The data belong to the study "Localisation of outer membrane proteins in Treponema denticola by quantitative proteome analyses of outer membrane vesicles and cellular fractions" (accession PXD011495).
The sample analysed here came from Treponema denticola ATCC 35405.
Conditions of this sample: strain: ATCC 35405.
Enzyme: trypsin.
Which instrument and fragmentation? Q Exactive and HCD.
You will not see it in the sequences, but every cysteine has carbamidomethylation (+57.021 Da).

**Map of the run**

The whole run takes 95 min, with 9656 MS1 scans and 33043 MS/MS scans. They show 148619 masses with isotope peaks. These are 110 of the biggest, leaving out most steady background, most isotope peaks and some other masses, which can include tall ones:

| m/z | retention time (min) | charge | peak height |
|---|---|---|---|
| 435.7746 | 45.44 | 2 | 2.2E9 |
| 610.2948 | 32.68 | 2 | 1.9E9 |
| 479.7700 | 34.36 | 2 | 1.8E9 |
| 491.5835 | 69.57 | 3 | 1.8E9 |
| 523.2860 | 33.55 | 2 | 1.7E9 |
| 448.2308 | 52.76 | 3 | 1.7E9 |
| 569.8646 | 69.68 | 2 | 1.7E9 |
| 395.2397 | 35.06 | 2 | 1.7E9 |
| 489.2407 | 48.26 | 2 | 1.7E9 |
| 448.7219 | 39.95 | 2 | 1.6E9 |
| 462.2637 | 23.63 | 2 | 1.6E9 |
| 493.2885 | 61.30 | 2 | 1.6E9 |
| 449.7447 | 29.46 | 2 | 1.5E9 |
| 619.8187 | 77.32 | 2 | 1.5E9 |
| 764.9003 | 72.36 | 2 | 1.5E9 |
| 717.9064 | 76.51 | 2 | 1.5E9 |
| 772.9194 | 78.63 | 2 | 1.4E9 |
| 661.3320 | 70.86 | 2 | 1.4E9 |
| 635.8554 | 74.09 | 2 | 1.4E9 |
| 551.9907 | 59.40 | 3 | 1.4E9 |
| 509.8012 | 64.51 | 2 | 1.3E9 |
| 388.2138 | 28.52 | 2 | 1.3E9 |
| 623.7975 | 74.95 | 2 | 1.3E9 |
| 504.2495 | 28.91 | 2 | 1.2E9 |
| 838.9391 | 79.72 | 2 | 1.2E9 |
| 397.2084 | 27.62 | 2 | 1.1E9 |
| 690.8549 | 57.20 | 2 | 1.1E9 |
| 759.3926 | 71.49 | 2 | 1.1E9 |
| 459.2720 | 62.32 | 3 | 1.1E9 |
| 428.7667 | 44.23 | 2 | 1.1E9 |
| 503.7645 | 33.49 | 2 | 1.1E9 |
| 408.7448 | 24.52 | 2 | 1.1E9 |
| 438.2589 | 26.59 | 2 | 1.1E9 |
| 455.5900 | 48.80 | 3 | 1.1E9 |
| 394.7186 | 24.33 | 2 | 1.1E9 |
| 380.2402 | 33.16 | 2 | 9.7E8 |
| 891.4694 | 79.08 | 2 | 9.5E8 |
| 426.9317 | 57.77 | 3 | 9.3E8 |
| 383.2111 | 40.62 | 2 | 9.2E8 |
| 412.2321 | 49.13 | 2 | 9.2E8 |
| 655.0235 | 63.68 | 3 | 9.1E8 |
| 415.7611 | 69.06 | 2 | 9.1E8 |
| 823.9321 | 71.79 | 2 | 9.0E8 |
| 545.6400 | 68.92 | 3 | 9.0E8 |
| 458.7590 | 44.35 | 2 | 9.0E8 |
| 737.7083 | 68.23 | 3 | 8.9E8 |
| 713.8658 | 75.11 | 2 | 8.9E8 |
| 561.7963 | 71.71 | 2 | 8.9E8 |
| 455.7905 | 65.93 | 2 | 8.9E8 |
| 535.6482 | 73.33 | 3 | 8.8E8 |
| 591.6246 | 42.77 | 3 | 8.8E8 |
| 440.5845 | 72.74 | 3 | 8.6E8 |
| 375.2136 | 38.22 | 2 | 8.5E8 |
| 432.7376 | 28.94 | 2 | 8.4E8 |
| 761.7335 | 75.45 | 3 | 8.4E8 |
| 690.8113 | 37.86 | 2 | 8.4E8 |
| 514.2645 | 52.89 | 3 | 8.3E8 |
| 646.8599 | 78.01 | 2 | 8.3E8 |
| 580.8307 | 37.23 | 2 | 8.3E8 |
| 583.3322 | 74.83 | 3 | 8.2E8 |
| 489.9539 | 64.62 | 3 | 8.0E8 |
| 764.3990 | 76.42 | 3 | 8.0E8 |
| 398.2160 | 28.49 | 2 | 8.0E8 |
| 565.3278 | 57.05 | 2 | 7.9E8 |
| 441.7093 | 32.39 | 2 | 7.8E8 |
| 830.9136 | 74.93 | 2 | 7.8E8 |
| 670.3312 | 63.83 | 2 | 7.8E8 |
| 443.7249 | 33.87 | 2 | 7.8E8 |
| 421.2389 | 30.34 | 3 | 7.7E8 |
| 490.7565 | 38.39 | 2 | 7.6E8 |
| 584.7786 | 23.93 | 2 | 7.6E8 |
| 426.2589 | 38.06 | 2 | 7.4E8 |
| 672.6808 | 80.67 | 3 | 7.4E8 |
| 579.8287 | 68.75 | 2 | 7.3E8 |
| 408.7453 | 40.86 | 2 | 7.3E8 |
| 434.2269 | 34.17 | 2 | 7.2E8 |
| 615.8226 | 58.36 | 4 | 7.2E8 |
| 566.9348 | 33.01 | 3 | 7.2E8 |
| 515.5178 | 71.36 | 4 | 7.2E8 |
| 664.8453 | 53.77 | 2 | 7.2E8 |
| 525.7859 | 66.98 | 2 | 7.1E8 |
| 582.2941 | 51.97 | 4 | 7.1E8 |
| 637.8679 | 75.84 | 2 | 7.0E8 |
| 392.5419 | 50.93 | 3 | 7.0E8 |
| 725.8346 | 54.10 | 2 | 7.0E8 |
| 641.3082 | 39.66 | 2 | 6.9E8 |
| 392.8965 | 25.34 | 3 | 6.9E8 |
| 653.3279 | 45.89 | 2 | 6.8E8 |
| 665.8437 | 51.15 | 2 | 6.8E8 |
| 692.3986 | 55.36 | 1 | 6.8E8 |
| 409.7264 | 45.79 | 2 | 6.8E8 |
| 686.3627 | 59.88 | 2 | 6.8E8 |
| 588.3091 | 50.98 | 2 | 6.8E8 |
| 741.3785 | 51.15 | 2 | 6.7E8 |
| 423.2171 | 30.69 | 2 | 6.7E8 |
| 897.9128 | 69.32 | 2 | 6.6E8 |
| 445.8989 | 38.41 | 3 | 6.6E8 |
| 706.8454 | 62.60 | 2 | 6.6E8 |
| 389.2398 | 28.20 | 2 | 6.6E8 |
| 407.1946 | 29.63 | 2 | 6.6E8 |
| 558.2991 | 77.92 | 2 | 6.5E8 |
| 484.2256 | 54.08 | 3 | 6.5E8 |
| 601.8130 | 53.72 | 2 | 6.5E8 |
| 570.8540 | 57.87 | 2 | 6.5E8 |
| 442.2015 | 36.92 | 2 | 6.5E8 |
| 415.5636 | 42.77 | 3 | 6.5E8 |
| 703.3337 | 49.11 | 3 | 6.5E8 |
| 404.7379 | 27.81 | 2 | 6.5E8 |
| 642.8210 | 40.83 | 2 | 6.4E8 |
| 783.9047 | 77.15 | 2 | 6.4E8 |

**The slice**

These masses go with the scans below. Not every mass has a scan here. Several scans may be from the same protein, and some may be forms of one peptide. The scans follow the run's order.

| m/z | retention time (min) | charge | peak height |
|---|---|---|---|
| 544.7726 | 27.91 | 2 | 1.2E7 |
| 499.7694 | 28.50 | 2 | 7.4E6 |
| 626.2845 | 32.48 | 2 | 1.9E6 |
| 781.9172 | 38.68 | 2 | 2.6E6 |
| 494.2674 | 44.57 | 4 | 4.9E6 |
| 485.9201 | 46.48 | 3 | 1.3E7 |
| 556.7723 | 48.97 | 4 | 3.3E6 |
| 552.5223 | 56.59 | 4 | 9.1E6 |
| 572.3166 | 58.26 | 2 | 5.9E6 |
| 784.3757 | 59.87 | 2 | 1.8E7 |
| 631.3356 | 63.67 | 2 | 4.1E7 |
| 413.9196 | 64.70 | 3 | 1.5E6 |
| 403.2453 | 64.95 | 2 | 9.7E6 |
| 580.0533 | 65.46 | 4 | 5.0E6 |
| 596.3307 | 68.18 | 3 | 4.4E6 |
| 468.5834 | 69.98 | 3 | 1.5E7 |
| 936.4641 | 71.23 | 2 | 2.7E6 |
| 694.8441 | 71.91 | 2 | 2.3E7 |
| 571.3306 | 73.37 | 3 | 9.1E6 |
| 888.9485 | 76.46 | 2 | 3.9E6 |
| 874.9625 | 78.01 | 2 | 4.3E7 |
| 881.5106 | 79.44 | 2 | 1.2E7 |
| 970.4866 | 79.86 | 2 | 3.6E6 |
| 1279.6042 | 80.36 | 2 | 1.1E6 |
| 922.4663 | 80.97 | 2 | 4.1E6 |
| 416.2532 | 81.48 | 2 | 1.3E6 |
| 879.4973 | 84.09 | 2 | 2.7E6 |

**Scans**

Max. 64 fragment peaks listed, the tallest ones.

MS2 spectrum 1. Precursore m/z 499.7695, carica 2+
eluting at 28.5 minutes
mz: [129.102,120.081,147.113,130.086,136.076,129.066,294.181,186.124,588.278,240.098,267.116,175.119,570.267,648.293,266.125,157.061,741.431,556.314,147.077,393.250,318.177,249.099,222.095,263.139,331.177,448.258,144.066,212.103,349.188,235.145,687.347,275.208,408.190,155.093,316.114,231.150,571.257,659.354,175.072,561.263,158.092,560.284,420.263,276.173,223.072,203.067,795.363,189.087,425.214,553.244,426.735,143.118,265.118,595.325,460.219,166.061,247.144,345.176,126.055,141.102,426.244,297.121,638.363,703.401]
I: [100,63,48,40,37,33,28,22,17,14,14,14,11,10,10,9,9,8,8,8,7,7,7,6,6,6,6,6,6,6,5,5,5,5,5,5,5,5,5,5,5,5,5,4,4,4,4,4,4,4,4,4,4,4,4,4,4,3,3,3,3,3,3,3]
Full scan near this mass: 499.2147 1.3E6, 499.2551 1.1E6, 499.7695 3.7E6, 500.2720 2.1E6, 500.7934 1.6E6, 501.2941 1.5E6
Fragment annotation: y1 147.11; y2 294.18; y3 393.25; y4 556.31; y6 741.43; y1-H2O 129.10; y1-NH3 130.09; y2-H2O 276.17; y7-NH3++ 426.74; b2-H2O 240.10; b3-H2O 297.12; b4-H2O 425.21; b5-H2O 588.28; b6-H2O 687.35; int(GK) 186.12; int(YV-CO) 235.15; int(VF) 247.14; int(YV) 263.14; int(GKY) 349.19; int(GKYV) 448.26; immonium F 120.08; immonium Y 136.08
First choice: EQGKYVFK
Reliability: 0.99
Next best: n/a

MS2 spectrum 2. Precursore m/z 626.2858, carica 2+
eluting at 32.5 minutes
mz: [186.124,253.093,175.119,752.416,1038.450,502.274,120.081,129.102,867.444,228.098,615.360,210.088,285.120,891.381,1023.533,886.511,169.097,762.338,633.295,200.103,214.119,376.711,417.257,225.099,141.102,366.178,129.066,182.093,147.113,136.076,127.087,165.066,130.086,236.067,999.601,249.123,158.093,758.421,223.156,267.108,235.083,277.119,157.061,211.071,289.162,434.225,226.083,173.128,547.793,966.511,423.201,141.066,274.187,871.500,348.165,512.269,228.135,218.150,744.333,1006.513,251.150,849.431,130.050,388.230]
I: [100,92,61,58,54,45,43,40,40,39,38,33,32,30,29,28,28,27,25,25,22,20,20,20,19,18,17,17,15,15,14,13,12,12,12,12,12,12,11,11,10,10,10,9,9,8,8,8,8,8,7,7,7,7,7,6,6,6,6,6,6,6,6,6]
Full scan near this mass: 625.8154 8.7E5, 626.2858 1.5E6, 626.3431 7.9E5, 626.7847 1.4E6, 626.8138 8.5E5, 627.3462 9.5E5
Fragment annotation: y1 175.12; y5 633.30; y6 762.34; y7 891.38; y8 1038.45; b2 214.12; y1-NH3 158.09; y6-H2O 744.33; a2 186.12; immonium F 120.08
First choice: NVFEESQNER
Reliability: 0.99
Next best: n/a
Probable co-eluting peptide: DHIGLIADNRK [z=2] - y1 147.11; b2 253.09; b3 366.18; y3 417.26; b4 423.20; y8 886.51; y9 999.60

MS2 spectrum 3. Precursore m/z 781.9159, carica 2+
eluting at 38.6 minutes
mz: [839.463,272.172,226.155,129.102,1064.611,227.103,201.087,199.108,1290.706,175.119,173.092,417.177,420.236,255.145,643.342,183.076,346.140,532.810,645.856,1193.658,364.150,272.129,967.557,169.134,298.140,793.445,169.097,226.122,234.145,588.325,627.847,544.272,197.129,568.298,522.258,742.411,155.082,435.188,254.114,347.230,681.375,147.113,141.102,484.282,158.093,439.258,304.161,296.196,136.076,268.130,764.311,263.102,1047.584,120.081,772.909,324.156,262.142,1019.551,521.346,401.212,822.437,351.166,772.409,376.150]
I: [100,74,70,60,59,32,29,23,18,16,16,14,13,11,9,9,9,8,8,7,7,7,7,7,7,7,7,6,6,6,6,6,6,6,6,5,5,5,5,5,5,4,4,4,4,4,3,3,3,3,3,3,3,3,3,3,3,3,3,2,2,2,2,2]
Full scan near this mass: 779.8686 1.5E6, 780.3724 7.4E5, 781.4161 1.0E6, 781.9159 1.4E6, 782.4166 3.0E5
Fragment annotation: no assignments
First choice: unidentified

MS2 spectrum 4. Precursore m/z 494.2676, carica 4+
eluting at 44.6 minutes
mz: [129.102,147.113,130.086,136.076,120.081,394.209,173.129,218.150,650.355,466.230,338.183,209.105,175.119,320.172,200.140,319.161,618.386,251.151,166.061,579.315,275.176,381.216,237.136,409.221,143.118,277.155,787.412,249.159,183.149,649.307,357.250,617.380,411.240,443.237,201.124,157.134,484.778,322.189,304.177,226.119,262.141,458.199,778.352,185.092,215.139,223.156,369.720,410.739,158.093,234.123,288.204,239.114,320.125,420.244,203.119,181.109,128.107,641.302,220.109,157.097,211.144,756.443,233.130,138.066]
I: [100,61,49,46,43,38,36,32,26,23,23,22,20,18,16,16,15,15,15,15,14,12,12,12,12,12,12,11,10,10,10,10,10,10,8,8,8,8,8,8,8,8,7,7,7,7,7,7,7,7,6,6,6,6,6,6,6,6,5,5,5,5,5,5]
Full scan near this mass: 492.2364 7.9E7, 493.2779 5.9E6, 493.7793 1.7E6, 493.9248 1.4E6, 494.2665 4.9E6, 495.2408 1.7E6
Fragment annotation: no assignments
First choice: none found

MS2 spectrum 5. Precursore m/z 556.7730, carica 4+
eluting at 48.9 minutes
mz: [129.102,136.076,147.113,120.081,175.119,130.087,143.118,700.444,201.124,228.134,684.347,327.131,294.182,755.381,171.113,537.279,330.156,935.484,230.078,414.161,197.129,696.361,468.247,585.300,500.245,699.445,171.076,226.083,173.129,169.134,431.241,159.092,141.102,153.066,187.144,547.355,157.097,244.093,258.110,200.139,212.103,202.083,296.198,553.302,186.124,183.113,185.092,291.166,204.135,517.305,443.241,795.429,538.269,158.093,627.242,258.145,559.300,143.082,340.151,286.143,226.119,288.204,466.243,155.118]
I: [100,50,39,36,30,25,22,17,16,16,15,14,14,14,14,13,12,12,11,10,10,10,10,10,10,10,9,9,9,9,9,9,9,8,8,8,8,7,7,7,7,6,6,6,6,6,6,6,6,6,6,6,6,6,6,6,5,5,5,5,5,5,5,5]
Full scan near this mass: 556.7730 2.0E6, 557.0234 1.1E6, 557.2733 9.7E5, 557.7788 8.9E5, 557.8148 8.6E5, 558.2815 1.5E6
Fragment annotation: y1 147.11; y2 294.18; y3 431.24; y4 559.30; y5 696.36; y6 795.43; y8++ 500.25; y10++ 585.30; b2 228.13; y1-H2O 129.10; y1-NH3 130.09; y8-CH4SO 935.48; y8-CH4SO++ 468.25; y10-CH4SO++ 553.30; a2 200.14; int(DLG) 286.14; int(PND) 327.13; int(SPND) 414.16; int(PNDAND) 627.24; immonium F 120.08
First choice: INSPNDANDLGIGM(+15.99)VHQHFK with an M+1 precursor
Reliability: 0.90
Next best: n/a

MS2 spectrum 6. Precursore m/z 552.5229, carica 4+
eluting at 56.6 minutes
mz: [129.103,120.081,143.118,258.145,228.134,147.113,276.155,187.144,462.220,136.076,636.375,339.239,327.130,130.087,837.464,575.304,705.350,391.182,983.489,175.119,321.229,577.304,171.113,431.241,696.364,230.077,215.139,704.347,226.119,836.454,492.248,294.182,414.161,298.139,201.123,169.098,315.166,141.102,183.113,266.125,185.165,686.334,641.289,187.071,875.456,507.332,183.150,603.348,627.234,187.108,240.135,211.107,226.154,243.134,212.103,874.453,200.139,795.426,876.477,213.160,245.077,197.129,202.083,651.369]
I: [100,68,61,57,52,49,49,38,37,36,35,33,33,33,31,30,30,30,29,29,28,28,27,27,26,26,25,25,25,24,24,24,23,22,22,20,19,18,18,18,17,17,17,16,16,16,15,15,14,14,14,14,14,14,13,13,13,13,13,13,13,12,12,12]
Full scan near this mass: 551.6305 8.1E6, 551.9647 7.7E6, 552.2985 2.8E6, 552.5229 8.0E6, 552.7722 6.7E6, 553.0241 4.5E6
Fragment annotation: y1 147.11; y2 294.18; y3 431.24; y5 696.36; y6 795.43; y8 983.49; y8++ 492.25; y10++ 577.30; b2 228.13; b3 315.17; b6 641.29; y1-H2O 129.10; y1-NH3 130.09; b2-NH3 211.11; b3-NH3 298.14; a2 200.14; int(PND) 327.13; int(SPND) 414.16; int(PNDAND) 627.23; immonium F 120.08
First choice: INSPNDANDLGIGMVHQHFK
Reliability: 0.99
Next best: n/a

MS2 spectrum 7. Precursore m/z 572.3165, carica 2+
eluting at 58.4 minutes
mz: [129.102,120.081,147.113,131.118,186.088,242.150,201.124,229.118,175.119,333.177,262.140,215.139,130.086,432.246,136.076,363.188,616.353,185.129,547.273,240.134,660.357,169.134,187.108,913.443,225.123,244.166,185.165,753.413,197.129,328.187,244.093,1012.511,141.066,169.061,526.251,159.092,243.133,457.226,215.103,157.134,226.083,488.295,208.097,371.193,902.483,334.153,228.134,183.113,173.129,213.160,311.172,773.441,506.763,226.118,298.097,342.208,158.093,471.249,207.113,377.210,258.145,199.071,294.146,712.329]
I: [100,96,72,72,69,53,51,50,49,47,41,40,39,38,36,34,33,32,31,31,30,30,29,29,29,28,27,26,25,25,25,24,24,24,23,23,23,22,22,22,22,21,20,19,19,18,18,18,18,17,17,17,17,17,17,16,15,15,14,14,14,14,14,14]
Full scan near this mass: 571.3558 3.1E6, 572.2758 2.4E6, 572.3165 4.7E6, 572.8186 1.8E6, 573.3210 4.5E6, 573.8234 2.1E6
Fragment annotation: y1 147.11; y2 262.14; y3 333.18; y4 432.25; y5 547.27; y6 660.36; y7 773.44; y8 902.48; b2 242.15; b3 371.19; y1-H2O 129.10; y1-NH3 130.09; b2-NH3 225.12; int(LDV) 328.19; int(EILD) 471.25
First choice: LQEILDVADK
Reliability: 0.99
Next best: n/a

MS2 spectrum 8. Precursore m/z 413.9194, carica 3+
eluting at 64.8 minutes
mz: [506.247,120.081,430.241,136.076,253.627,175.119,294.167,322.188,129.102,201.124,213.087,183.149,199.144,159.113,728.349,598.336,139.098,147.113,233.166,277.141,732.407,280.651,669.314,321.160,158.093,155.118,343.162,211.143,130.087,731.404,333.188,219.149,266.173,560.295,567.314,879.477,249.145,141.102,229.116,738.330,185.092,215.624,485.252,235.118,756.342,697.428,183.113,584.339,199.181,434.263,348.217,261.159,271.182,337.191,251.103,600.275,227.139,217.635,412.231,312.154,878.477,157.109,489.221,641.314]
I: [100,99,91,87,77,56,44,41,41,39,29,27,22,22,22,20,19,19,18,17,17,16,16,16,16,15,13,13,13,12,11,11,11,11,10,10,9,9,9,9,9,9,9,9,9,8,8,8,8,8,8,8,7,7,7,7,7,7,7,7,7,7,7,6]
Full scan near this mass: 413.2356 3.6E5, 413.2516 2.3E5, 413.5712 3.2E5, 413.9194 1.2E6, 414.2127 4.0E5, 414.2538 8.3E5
Fragment annotation: y1 175.12; y3 333.19; y4 430.24; y4++ 215.62; b5 584.34; b6 697.43; y1-H2O 157.11; y1-NH3 158.09; y4-H2O 412.23; b4-NH3++ 227.14; b5-NH3 567.31
First choice: LKLDNLIPSAR
Reliability: 0.99
Next best: n/a

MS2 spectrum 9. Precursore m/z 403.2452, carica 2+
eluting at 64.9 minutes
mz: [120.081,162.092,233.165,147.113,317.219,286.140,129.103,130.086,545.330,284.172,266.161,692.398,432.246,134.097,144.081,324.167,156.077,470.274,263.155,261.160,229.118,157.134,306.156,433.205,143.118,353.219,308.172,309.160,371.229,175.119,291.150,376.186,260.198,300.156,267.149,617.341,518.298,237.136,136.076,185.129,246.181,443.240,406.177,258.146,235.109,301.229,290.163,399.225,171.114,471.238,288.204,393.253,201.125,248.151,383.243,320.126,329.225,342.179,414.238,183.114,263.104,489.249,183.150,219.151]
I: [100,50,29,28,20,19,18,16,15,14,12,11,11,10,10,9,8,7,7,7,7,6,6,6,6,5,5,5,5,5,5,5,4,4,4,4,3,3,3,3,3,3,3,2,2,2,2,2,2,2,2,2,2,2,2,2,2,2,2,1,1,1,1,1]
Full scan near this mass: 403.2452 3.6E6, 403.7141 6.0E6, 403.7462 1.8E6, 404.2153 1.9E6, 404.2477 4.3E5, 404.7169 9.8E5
Fragment annotation: y1 147.11; y2 260.20; y3 317.22; y4 432.25; y5 545.33; y6 692.40; b2 261.16; y1-H2O 129.10; y1-NH3 130.09; y4-H2O 414.24; a2 233.17; int(GI-CO) 143.12; int(GI) 171.11; int(LD-CO) 201.13; int(LD) 229.12; int(LDG) 286.14; int(FLD) 376.19; int(LDGI) 399.23; immonium F 120.08
First choice: LFLDGIK
Reliability: 0.95
Next best: n/a

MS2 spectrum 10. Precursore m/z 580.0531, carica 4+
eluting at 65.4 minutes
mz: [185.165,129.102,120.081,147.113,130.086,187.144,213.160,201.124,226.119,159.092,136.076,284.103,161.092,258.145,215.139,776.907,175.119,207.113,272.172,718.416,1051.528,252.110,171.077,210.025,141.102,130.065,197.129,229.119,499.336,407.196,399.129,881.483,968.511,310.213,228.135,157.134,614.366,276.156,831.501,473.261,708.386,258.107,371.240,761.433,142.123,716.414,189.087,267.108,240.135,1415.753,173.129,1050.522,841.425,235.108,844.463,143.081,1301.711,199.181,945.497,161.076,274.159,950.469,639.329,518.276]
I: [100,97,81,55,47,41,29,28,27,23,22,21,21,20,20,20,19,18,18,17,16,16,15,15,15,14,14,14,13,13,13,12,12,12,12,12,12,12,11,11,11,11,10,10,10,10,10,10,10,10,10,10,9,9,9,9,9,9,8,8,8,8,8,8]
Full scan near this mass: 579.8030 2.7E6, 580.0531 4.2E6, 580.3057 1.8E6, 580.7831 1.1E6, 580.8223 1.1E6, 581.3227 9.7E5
Fragment annotation: y1 147.11; y2 276.16; y3 407.20; y7 844.46; y11 1301.71; y12 1415.75; y12++ 708.39; y13++ 776.91; y13+++ 518.28; y14++ 841.43; y16+++ 639.33; b2 213.16; y1-H2O 129.10; y1-NH3 130.09; y2-H2O 258.15; a2 185.17; int(PLV) 310.21; immonium F 120.08
First choice: VLTSSFEHNAVMRPLVQMEK with an M+1 precursor
Reliability: 0.99
Next best: n/a

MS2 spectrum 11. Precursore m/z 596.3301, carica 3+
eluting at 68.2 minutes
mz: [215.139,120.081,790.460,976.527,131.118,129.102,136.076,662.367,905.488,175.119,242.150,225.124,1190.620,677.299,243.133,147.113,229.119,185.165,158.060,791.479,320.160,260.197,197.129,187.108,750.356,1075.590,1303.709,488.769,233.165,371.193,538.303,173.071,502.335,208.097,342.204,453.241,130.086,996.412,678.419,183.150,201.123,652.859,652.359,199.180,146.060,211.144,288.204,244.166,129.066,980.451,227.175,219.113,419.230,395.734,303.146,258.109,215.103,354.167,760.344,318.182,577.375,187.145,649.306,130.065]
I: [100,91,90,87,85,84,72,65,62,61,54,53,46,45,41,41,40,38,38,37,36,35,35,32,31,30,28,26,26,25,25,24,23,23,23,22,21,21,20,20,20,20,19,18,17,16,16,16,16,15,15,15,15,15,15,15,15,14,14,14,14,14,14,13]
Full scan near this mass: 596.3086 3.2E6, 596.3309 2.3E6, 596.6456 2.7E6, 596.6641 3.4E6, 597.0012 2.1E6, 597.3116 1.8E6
Compared with scan 7, the neutral mass is about 643.35 Da heavier. The peaks in common include that scan's b2 and b3. Shifted by that mass: that scan's y1 to 790.46 (y6 here), y2 to 905.49 (y7 here), y3 to 976.53 (y8 here), y4 to 1075.59 (y9 here), y5 to 1190.62 (y10 here).
Fragment annotation: y1 175.12; y2 288.20; y4 502.34; y5 662.37; y6 790.46; y6++ 395.73; y7 905.49; y8 976.53; y8++ 488.77; y9 1075.59; y9++ 538.30; y10 1190.62; y11 1303.71; y11++ 652.36; b2 242.15; b3 371.19; b2-NH3 225.12; b3-NH3 354.17; int(ILD) 342.20; y11++ isotope 652.86
First choice: LQEILDVADKCTIIR
Reliability: 0.99
Next best: n/a

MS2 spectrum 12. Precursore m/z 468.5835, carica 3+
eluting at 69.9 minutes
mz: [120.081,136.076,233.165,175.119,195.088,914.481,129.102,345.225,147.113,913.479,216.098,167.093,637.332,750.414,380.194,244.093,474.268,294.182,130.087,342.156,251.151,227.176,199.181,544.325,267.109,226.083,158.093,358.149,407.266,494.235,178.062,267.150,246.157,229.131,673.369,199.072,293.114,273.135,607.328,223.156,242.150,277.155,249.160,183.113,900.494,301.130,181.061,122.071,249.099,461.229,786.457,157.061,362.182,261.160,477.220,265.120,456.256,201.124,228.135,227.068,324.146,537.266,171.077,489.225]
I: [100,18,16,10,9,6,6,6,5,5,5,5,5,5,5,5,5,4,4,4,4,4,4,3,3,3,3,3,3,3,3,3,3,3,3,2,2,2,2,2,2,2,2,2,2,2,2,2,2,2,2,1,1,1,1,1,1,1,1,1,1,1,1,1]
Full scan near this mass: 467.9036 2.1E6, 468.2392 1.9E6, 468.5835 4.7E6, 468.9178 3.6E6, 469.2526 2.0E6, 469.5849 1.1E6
Fragment annotation: y1 147.11; y2 294.18; y3 407.27; y4 544.33; y5 673.37; y6 786.46; y7 900.49; b2 261.16; y1-H2O 129.10; y1-NH3 130.09; y2-NH3 277.16; a2 233.17; int(NE-CO) 216.10; int(HL-CO) 223.16; int(NE-H2O) 226.08; int(IN) 228.14; int(NE) 244.09; int(EH-H2O) 249.10; int(HL) 251.15; int(EH) 267.11; int(LEH-H2O) 362.18; int(LEH) 380.19; int(NLEH) 494.24; immonium F 120.08
First choice: FINENLEHLFK
Reliability: 0.99
Next best: n/a

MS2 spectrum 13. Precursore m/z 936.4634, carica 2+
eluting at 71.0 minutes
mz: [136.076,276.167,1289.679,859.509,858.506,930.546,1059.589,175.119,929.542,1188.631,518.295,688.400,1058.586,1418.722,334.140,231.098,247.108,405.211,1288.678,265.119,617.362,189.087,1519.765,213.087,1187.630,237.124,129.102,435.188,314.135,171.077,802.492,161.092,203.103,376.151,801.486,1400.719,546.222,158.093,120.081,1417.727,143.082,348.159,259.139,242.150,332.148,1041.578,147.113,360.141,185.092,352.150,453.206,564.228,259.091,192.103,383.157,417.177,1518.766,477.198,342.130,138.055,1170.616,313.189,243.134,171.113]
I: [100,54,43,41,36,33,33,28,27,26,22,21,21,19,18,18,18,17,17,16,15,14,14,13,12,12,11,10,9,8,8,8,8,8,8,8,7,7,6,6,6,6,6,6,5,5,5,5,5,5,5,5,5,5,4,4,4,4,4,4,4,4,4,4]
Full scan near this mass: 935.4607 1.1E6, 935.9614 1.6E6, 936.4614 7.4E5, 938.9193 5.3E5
Fragment annotation: y1 175.12; y2 276.17; y3 405.21; y4 518.30; y5 617.36; y6 688.40; y7 801.49; y8 858.51; y9 929.54; y10 1058.59; y11 1187.63; y12 1288.68; y13 1417.73; y14 1518.77; b2 189.09; b3 352.15; y1-NH3 158.09; y2-NH3 259.14; b2-H2O 171.08; b3-H2O 334.14; b4-H2O 435.19; b5-H2O 564.23; a2 161.09; int(GL) 171.11; int(TE-CO) 203.10; int(TE-H2O) 213.09; int(TE) 231.10; int(TY-CO) 237.12; int(AGL) 242.15; int(IE) 243.13; int(TY-H2O) 247.11; int(EE) 259.09; int(TY) 265.12; int(AGLA) 313.19; int(TET-H2O) 314.14; int(TET) 332.15; int(ETE-H2O) 342.13; int(ETE) 360.14; immonium Y 136.08; y7 isotope 802.49; y8 isotope 859.51; y9 isotope 930.55; y10 isotope 1059.59; y11 isotope 1188.63; y12 isotope 1289.68; y13 isotope 1418.72; y14 isotope 1519.77
First choice: STYTETEEAGLAVIETR with an M+2 precursor
Reliability: 0.99
Next best: n/a

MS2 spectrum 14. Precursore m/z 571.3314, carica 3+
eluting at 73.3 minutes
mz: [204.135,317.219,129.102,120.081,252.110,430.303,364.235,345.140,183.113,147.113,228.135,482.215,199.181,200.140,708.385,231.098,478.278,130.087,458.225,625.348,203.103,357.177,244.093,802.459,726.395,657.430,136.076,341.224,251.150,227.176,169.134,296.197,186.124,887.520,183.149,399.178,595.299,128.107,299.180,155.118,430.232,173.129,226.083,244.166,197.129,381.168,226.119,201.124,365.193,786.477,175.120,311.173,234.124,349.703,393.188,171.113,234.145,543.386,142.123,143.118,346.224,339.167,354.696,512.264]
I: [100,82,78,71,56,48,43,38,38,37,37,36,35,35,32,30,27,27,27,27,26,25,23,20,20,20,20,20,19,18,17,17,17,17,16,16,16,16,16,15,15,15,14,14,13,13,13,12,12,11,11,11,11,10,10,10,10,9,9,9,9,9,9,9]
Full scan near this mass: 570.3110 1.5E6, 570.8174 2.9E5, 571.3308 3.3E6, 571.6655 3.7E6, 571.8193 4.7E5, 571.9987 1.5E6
Fragment annotation: y1 147.11; y2 204.14; y3 317.22; y4 430.30; y5 543.39; y6 657.43; y7 786.48; y8 887.52; b2 227.18; b3 364.24; b4 478.28; b5 625.35; b6 726.40; y1-H2O 129.10; y1-NH3 130.09; y2-H2O 186.12; b3-H2O 346.22; b6-H2O 708.39; b6-H2O++ 354.70; a2 199.18; int(LG-CO) 143.12; int(LG) 171.11; int(TV-CO) 173.13; int(TV-H2O) 183.11; int(NI-CO) 200.14; int(TV) 201.12; int(TE-CO) 203.10; int(EN-H2O) 226.08; int(NI) 228.14; int(TE) 231.10; int(EN) 244.09; int(IH) 251.15; int(HN) 252.11; int(ENI-H2O) 339.17; int(TEN) 345.14; int(ENI) 357.18; int(IHN) 365.19; int(HNF) 399.18; int(TENI) 458.23; int(IHNF) 512.26; immonium F 120.08
First choice: LIHNFTVTENIILGK
Reliability: 0.99
Next best: n/a

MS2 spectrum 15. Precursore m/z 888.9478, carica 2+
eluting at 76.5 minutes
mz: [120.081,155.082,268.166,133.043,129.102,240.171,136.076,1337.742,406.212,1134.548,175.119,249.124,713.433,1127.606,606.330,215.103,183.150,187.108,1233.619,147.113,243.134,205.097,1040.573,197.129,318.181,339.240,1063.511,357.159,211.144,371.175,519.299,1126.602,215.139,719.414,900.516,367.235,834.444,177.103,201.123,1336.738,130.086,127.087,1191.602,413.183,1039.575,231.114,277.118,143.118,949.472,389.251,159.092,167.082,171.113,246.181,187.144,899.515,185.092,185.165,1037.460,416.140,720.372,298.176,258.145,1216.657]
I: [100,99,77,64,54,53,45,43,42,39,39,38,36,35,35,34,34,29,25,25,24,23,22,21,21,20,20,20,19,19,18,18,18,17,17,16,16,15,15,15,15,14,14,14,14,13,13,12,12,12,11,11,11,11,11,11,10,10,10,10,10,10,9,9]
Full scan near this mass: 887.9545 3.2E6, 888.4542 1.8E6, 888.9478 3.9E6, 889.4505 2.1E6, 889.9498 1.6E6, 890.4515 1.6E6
Fragment annotation: y1 147.11; y2 246.18; y3 406.21; y4 519.30; y5 606.33; y6 719.41; y7 834.44; y8 949.47; y9 1063.51; y10 1134.55; y11 1233.62; b2 277.12; y1-H2O 129.10; y1-NH3 130.09; b4-H2O 413.18; a2 249.12; int(PGI) 268.17; int(PGIV) 367.24; int(ANDD) 416.14; immonium F 120.08; immonium C(cam) 133.04
First choice: EFPGIVANDDISLCVK
Reliability: 0.99
Next best: n/a

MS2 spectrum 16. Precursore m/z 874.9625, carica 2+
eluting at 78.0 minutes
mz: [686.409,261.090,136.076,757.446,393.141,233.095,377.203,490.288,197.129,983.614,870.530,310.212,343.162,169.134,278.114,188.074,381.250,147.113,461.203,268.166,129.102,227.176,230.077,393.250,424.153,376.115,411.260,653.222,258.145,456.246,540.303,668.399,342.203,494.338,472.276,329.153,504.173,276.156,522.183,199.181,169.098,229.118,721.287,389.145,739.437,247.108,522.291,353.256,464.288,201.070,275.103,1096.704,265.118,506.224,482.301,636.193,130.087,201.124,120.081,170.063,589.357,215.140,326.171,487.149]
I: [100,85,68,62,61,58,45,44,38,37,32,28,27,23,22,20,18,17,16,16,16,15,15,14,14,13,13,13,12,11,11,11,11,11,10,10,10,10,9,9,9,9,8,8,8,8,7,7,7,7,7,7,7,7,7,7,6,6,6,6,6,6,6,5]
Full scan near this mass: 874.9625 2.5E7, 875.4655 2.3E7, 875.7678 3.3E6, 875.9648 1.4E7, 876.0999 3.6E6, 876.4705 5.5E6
Fragment annotation: y1 147.11; y2 276.16; y3 377.20; y4 490.29; y5 589.36; y6 686.41; y7 757.45; y8 870.53; y9 983.61; y10 1096.70; b2 261.09; b3 424.15; b5 653.22; y1-H2O 129.10; y1-NH3 130.09; y2-H2O 258.15; y4-H2O 472.28; y6-H2O 668.40; y7-H2O 739.44; b5-NH3 636.19; a2 233.10; int(AP) 169.10; int(PV-CO) 169.13; int(PV) 197.13; int(IL-CO) 199.18; int(DI-CO) 201.12; int(LT) 215.14; int(IL) 227.18; int(DI) 229.12; int(ND) 230.08; int(APV) 268.17; int(YN) 278.11; int(PVL) 310.21; int(DIL) 342.20; int(NDI) 343.16; int(IAPV) 381.25; int(YND) 393.14; int(PVLT) 411.26; int(NDIL) 456.25; int(YNDI) 506.22; int(EYND) 522.18; int(PVLTE) 540.30; immonium Y 136.08
First choice: MEYNDILIAPVLTEK
Reliability: 0.99
Next best: n/a

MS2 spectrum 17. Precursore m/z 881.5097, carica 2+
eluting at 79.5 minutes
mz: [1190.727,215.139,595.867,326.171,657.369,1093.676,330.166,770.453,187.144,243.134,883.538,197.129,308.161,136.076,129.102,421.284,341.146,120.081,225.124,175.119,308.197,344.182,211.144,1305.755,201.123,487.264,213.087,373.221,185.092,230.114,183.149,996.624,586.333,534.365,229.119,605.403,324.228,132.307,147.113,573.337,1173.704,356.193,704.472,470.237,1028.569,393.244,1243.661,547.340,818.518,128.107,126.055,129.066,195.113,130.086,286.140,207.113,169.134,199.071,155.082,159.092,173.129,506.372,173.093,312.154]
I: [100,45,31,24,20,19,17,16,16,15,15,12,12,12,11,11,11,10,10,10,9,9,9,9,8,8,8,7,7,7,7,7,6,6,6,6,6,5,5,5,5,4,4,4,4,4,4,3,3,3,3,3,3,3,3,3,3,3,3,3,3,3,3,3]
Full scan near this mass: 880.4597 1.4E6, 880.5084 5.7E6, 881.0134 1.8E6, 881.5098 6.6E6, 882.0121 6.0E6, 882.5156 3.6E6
Fragment annotation: y1 175.12; y3 373.22; y4 487.26; y5 586.33; y6 657.37; y7 770.45; y8 883.54; y9 996.62; y10 1093.68; y10++ 547.34; y11 1190.73; y11++ 595.87; y12 1305.76; b2 243.13; b3 344.18; y3-NH3 356.19; y4-NH3 470.24; y11-NH3 1173.70; b2-H2O 225.12; b3-H2O 326.17; a2 215.14; int(PL-CO) 183.15; int(DP-CO) 185.09; int(PP) 195.11; int(LD-CO) 201.12; int(PL) 211.14; int(DP) 213.09; int(LD) 229.12; int(PPL) 308.20; int(TLD-H2O) 312.15; int(PLL) 324.23; int(TLD) 330.17; int(PPLL) 421.28; int(PPLLI) 534.37; int(PPLLIA) 605.40
First choice: EITLDPPLLIAVNPTR
Reliability: 0.99
Next best: n/a

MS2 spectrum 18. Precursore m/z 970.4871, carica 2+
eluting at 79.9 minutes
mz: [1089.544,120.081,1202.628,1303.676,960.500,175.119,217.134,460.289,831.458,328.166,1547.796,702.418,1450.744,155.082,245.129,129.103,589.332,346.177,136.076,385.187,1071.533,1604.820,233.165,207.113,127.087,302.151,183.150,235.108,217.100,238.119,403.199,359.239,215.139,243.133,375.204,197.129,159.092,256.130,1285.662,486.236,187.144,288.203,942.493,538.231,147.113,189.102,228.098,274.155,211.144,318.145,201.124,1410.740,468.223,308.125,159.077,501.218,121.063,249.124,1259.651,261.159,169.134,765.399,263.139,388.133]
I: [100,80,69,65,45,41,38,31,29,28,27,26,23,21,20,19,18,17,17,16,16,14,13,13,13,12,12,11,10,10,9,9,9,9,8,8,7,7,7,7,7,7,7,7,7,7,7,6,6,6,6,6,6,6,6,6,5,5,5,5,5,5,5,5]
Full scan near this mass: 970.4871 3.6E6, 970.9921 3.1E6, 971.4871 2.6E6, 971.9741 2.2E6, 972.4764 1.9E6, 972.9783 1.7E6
Fragment annotation: y1 175.12; y2 288.20; y3 359.24; y4 460.29; y5 589.33; y6 702.42; y7 831.46; y8 960.50; y9 1089.54; y10 1202.63; y11 1303.68; y12 1450.74; y13 1547.80; y14 1604.82; b2 235.11; y8-H2O 942.49; y9-H2O 1071.53; y11-H2O 1285.66; y13-H2O++ 765.40; b2-H2O 217.10; b3-H2O 318.15; a2 207.11; int(GP-CO) 127.09; int(GP) 155.08; int(TG) 159.08; int(TI-CO) 187.14; int(TI-H2O) 197.13; int(TI) 215.14; int(PF-CO) 217.13; int(TGP-H2O) 238.12; int(IE) 243.13; int(PF) 245.13; int(FT) 249.12; int(TGP) 256.13; int(GPF) 302.15; int(PFT-H2O) 328.17; int(PFT) 346.18; int(EEE) 388.13; int(TGPF) 403.20; int(IEEE) 501.22; immonium F 120.08
First choice: FSTGPFTIEEEIETAIR
Reliability: 0.99
Next best: n/a

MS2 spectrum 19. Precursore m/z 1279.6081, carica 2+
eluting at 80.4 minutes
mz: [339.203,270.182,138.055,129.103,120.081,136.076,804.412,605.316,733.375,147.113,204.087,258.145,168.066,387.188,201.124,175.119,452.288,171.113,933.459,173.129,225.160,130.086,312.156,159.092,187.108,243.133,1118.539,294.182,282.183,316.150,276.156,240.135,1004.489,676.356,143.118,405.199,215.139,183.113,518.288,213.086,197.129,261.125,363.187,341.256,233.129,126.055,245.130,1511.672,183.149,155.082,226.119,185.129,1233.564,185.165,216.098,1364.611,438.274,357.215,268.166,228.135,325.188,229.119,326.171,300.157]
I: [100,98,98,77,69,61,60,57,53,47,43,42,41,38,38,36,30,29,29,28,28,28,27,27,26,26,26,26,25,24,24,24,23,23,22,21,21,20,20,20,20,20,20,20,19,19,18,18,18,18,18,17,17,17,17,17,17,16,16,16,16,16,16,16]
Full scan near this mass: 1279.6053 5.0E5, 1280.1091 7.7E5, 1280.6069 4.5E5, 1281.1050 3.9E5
Fragment annotation: y1 147.11; y2 276.16; y3 405.20; y4 518.29; y5 605.32; y6 676.36; y7 733.38; y8 804.41; y9 933.46; y10 1004.49; y11 1118.54; y12 1233.56; y13 1364.61; y14 1511.67; b3 270.18; y1-NH3 130.09; y2-H2O 258.15; y3-H2O 387.19; b5-H2O 438.27; a2 129.10; int(GI-CO) 143.12; int(GI) 171.11; int(SI-CO) 173.13; int(SI-H2O) 183.11; int(VS) 187.11; int(SI) 201.12; int(LE-CO) 215.14; int(GAS) 216.10; int(ID) 229.12; int(LE) 243.13; int(SID) 316.15; int(GIVS) 357.22; immonium F 120.08
First choice: VGIVSIDFSEFMDNAEAGASLEEK
Reliability: 0.98
Next best: n/a

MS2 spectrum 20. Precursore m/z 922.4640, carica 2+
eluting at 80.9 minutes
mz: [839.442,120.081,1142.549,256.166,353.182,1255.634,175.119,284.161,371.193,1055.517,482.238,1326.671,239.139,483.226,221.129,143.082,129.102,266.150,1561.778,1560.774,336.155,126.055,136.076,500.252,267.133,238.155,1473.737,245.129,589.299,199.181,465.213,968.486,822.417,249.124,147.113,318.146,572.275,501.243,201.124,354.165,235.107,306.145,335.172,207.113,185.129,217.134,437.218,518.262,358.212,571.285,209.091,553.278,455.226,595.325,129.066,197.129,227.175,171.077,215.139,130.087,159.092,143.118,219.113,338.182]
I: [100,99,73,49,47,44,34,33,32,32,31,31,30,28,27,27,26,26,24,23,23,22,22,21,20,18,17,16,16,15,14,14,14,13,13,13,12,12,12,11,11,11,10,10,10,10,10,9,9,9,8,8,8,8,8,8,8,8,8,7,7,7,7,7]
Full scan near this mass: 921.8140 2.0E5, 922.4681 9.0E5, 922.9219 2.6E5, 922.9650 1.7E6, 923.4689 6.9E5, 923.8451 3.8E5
Fragment annotation: no assignments
First choice: not identified

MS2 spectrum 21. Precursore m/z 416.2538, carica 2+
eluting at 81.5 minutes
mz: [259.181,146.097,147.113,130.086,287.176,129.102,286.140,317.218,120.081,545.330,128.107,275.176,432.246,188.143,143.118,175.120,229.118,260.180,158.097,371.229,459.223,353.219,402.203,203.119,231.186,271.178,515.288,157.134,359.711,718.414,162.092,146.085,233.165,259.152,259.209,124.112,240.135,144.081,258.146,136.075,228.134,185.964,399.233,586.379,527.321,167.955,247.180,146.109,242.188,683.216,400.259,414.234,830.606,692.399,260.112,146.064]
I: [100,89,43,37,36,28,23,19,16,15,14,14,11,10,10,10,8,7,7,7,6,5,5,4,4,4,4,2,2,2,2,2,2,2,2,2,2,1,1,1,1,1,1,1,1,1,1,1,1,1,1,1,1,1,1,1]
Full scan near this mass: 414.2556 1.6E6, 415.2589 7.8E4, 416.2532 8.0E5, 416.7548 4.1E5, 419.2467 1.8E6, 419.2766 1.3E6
Relative to scan 9, this peptide measures about 26.02 Da heavier. Recurring here: that scan's y1, y3, y4, y5 and y6. Moved by the same mass: scan 9's b2 to 287.18.
Fragment annotation: y1 147.11; y3 317.22; y4 432.25; y5 545.33; y6 692.40; b2 287.18; b3 400.26; b4 515.29; y1-H2O 129.10; y1-NH3 130.09; y2-H2O 242.19; y4-H2O 414.23; y5-H2O 527.32; a2 259.18; int(LD) 229.12; int(LDG) 286.14; immonium F 120.08
First choice: (+26.02)-LFLDGIK
Reliability: 0.80
Next best: another sequence or form (confidence 0.20)

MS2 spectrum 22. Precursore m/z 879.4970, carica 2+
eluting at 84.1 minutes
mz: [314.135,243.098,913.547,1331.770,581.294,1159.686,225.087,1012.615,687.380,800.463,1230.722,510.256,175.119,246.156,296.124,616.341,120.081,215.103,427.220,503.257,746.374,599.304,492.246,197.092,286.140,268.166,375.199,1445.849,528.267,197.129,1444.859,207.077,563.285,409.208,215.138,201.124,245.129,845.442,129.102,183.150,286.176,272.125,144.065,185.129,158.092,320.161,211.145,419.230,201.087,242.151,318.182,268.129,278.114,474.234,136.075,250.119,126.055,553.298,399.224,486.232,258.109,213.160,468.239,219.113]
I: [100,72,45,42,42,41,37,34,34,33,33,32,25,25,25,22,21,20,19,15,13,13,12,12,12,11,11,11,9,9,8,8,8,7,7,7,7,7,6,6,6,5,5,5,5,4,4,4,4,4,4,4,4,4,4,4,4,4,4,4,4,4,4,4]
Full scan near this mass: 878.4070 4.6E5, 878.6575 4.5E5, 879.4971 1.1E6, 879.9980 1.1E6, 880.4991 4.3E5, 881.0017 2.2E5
Fragment annotation: no assignments
First choice: unknown

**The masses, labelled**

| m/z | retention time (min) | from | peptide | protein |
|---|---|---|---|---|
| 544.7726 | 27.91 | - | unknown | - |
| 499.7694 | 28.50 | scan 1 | EQGKYVFK | rplW |
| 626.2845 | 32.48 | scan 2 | NVFEESQNER | DUF459 domain-containing protein (Q73N20) |
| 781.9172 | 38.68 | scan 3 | unknown | - |
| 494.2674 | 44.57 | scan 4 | unknown | - |
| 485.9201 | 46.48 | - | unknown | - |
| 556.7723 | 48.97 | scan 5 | INSPNDANDLGIGM(+15.99)VHQHFK with an M+1 precursor | ABC transporter, ATP-binding protein (Q73LB6) |
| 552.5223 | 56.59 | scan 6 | INSPNDANDLGIGMVHQHFK | ABC transporter, ATP-binding protein (Q73LB6) |
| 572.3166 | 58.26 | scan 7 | LQEILDVADK | ABC transporter, ATP-binding protein (Q73LB6) |
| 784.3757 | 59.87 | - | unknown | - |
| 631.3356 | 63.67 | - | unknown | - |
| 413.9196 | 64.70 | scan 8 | LKLDNLIPSAR | DUF459 domain-containing protein (Q73N20) |
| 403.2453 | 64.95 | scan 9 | LFLDGIK | cysteine desulfurase (Q73JP9) |
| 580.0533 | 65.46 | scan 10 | VLTSSFEHNAVMRPLVQMEK with an M+1 precursor | cysteine desulfurase (Q73JP9) |
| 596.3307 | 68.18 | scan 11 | LQEILDVADKCTIIR | ABC transporter, ATP-binding protein (Q73LB6) |
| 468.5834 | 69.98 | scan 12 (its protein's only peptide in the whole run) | FINENLEHLFK | Transcriptional regulator, TetR family (Q73QW1) (rests on one peptide) |
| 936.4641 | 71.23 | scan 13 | STYTETEEAGLAVIETR with an M+2 precursor | cysteine desulfurase (Q73JP9) |
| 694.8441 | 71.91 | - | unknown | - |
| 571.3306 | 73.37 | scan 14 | LIHNFTVTENIILGK | ABC transporter, ATP-binding protein (Q73LB6) |
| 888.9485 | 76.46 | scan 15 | EFPGIVANDDISLCVK | ABC transporter, ATP-binding protein (Q73LB6) |
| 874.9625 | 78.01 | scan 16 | MEYNDILIAPVLTEK | rplW |
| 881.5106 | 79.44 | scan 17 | EITLDPPLLIAVNPTR | ABC transporter, ATP-binding protein (Q73LB6) |
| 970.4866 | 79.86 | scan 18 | FSTGPFTIEEEIETAIR | cysteine desulfurase (Q73JP9) |
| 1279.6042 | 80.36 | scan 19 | VGIVSIDFSEFMDNAEAGASLEEK | cysteine desulfurase (Q73JP9) |
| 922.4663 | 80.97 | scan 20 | unknown | - |
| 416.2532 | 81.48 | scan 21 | (+26.02)-LFLDGIK (uncertain) | cysteine desulfurase (Q73JP9), if the peptide is right |
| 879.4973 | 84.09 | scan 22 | unknown | - |

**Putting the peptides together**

- Scans 1 and 16: 2 peptides of Large ribosomal subunit protein uL23 (rplW, Q73PN0). These scans cover residues 1-15 and 21-28 of its 94 residues.
- Scans 2 and 8: 2 peptides of DUF459 domain-containing protein (TDE_1336, Q73N20). These scans cover residues 82-92 and 302-311 of its 465 residues.
- Scans 5, 6, 7, 11, 14, 15 and 17: 6 peptides of ABC transporter, ATP-binding protein (TDE_1949, Q73LB6). These scans cover residues 16-31, 73-107, 201-215 and 417-432 of its 507 residues.
- Scans 9, 10, 13, 18 and 19: 5 peptides of cysteine desulfurase (TDE_2460, Q73JP9). These scans cover residues 38-54, 93-112, 289-295, 311-334 and 363-379 of its 388 residues. Scan 21 may belong here too.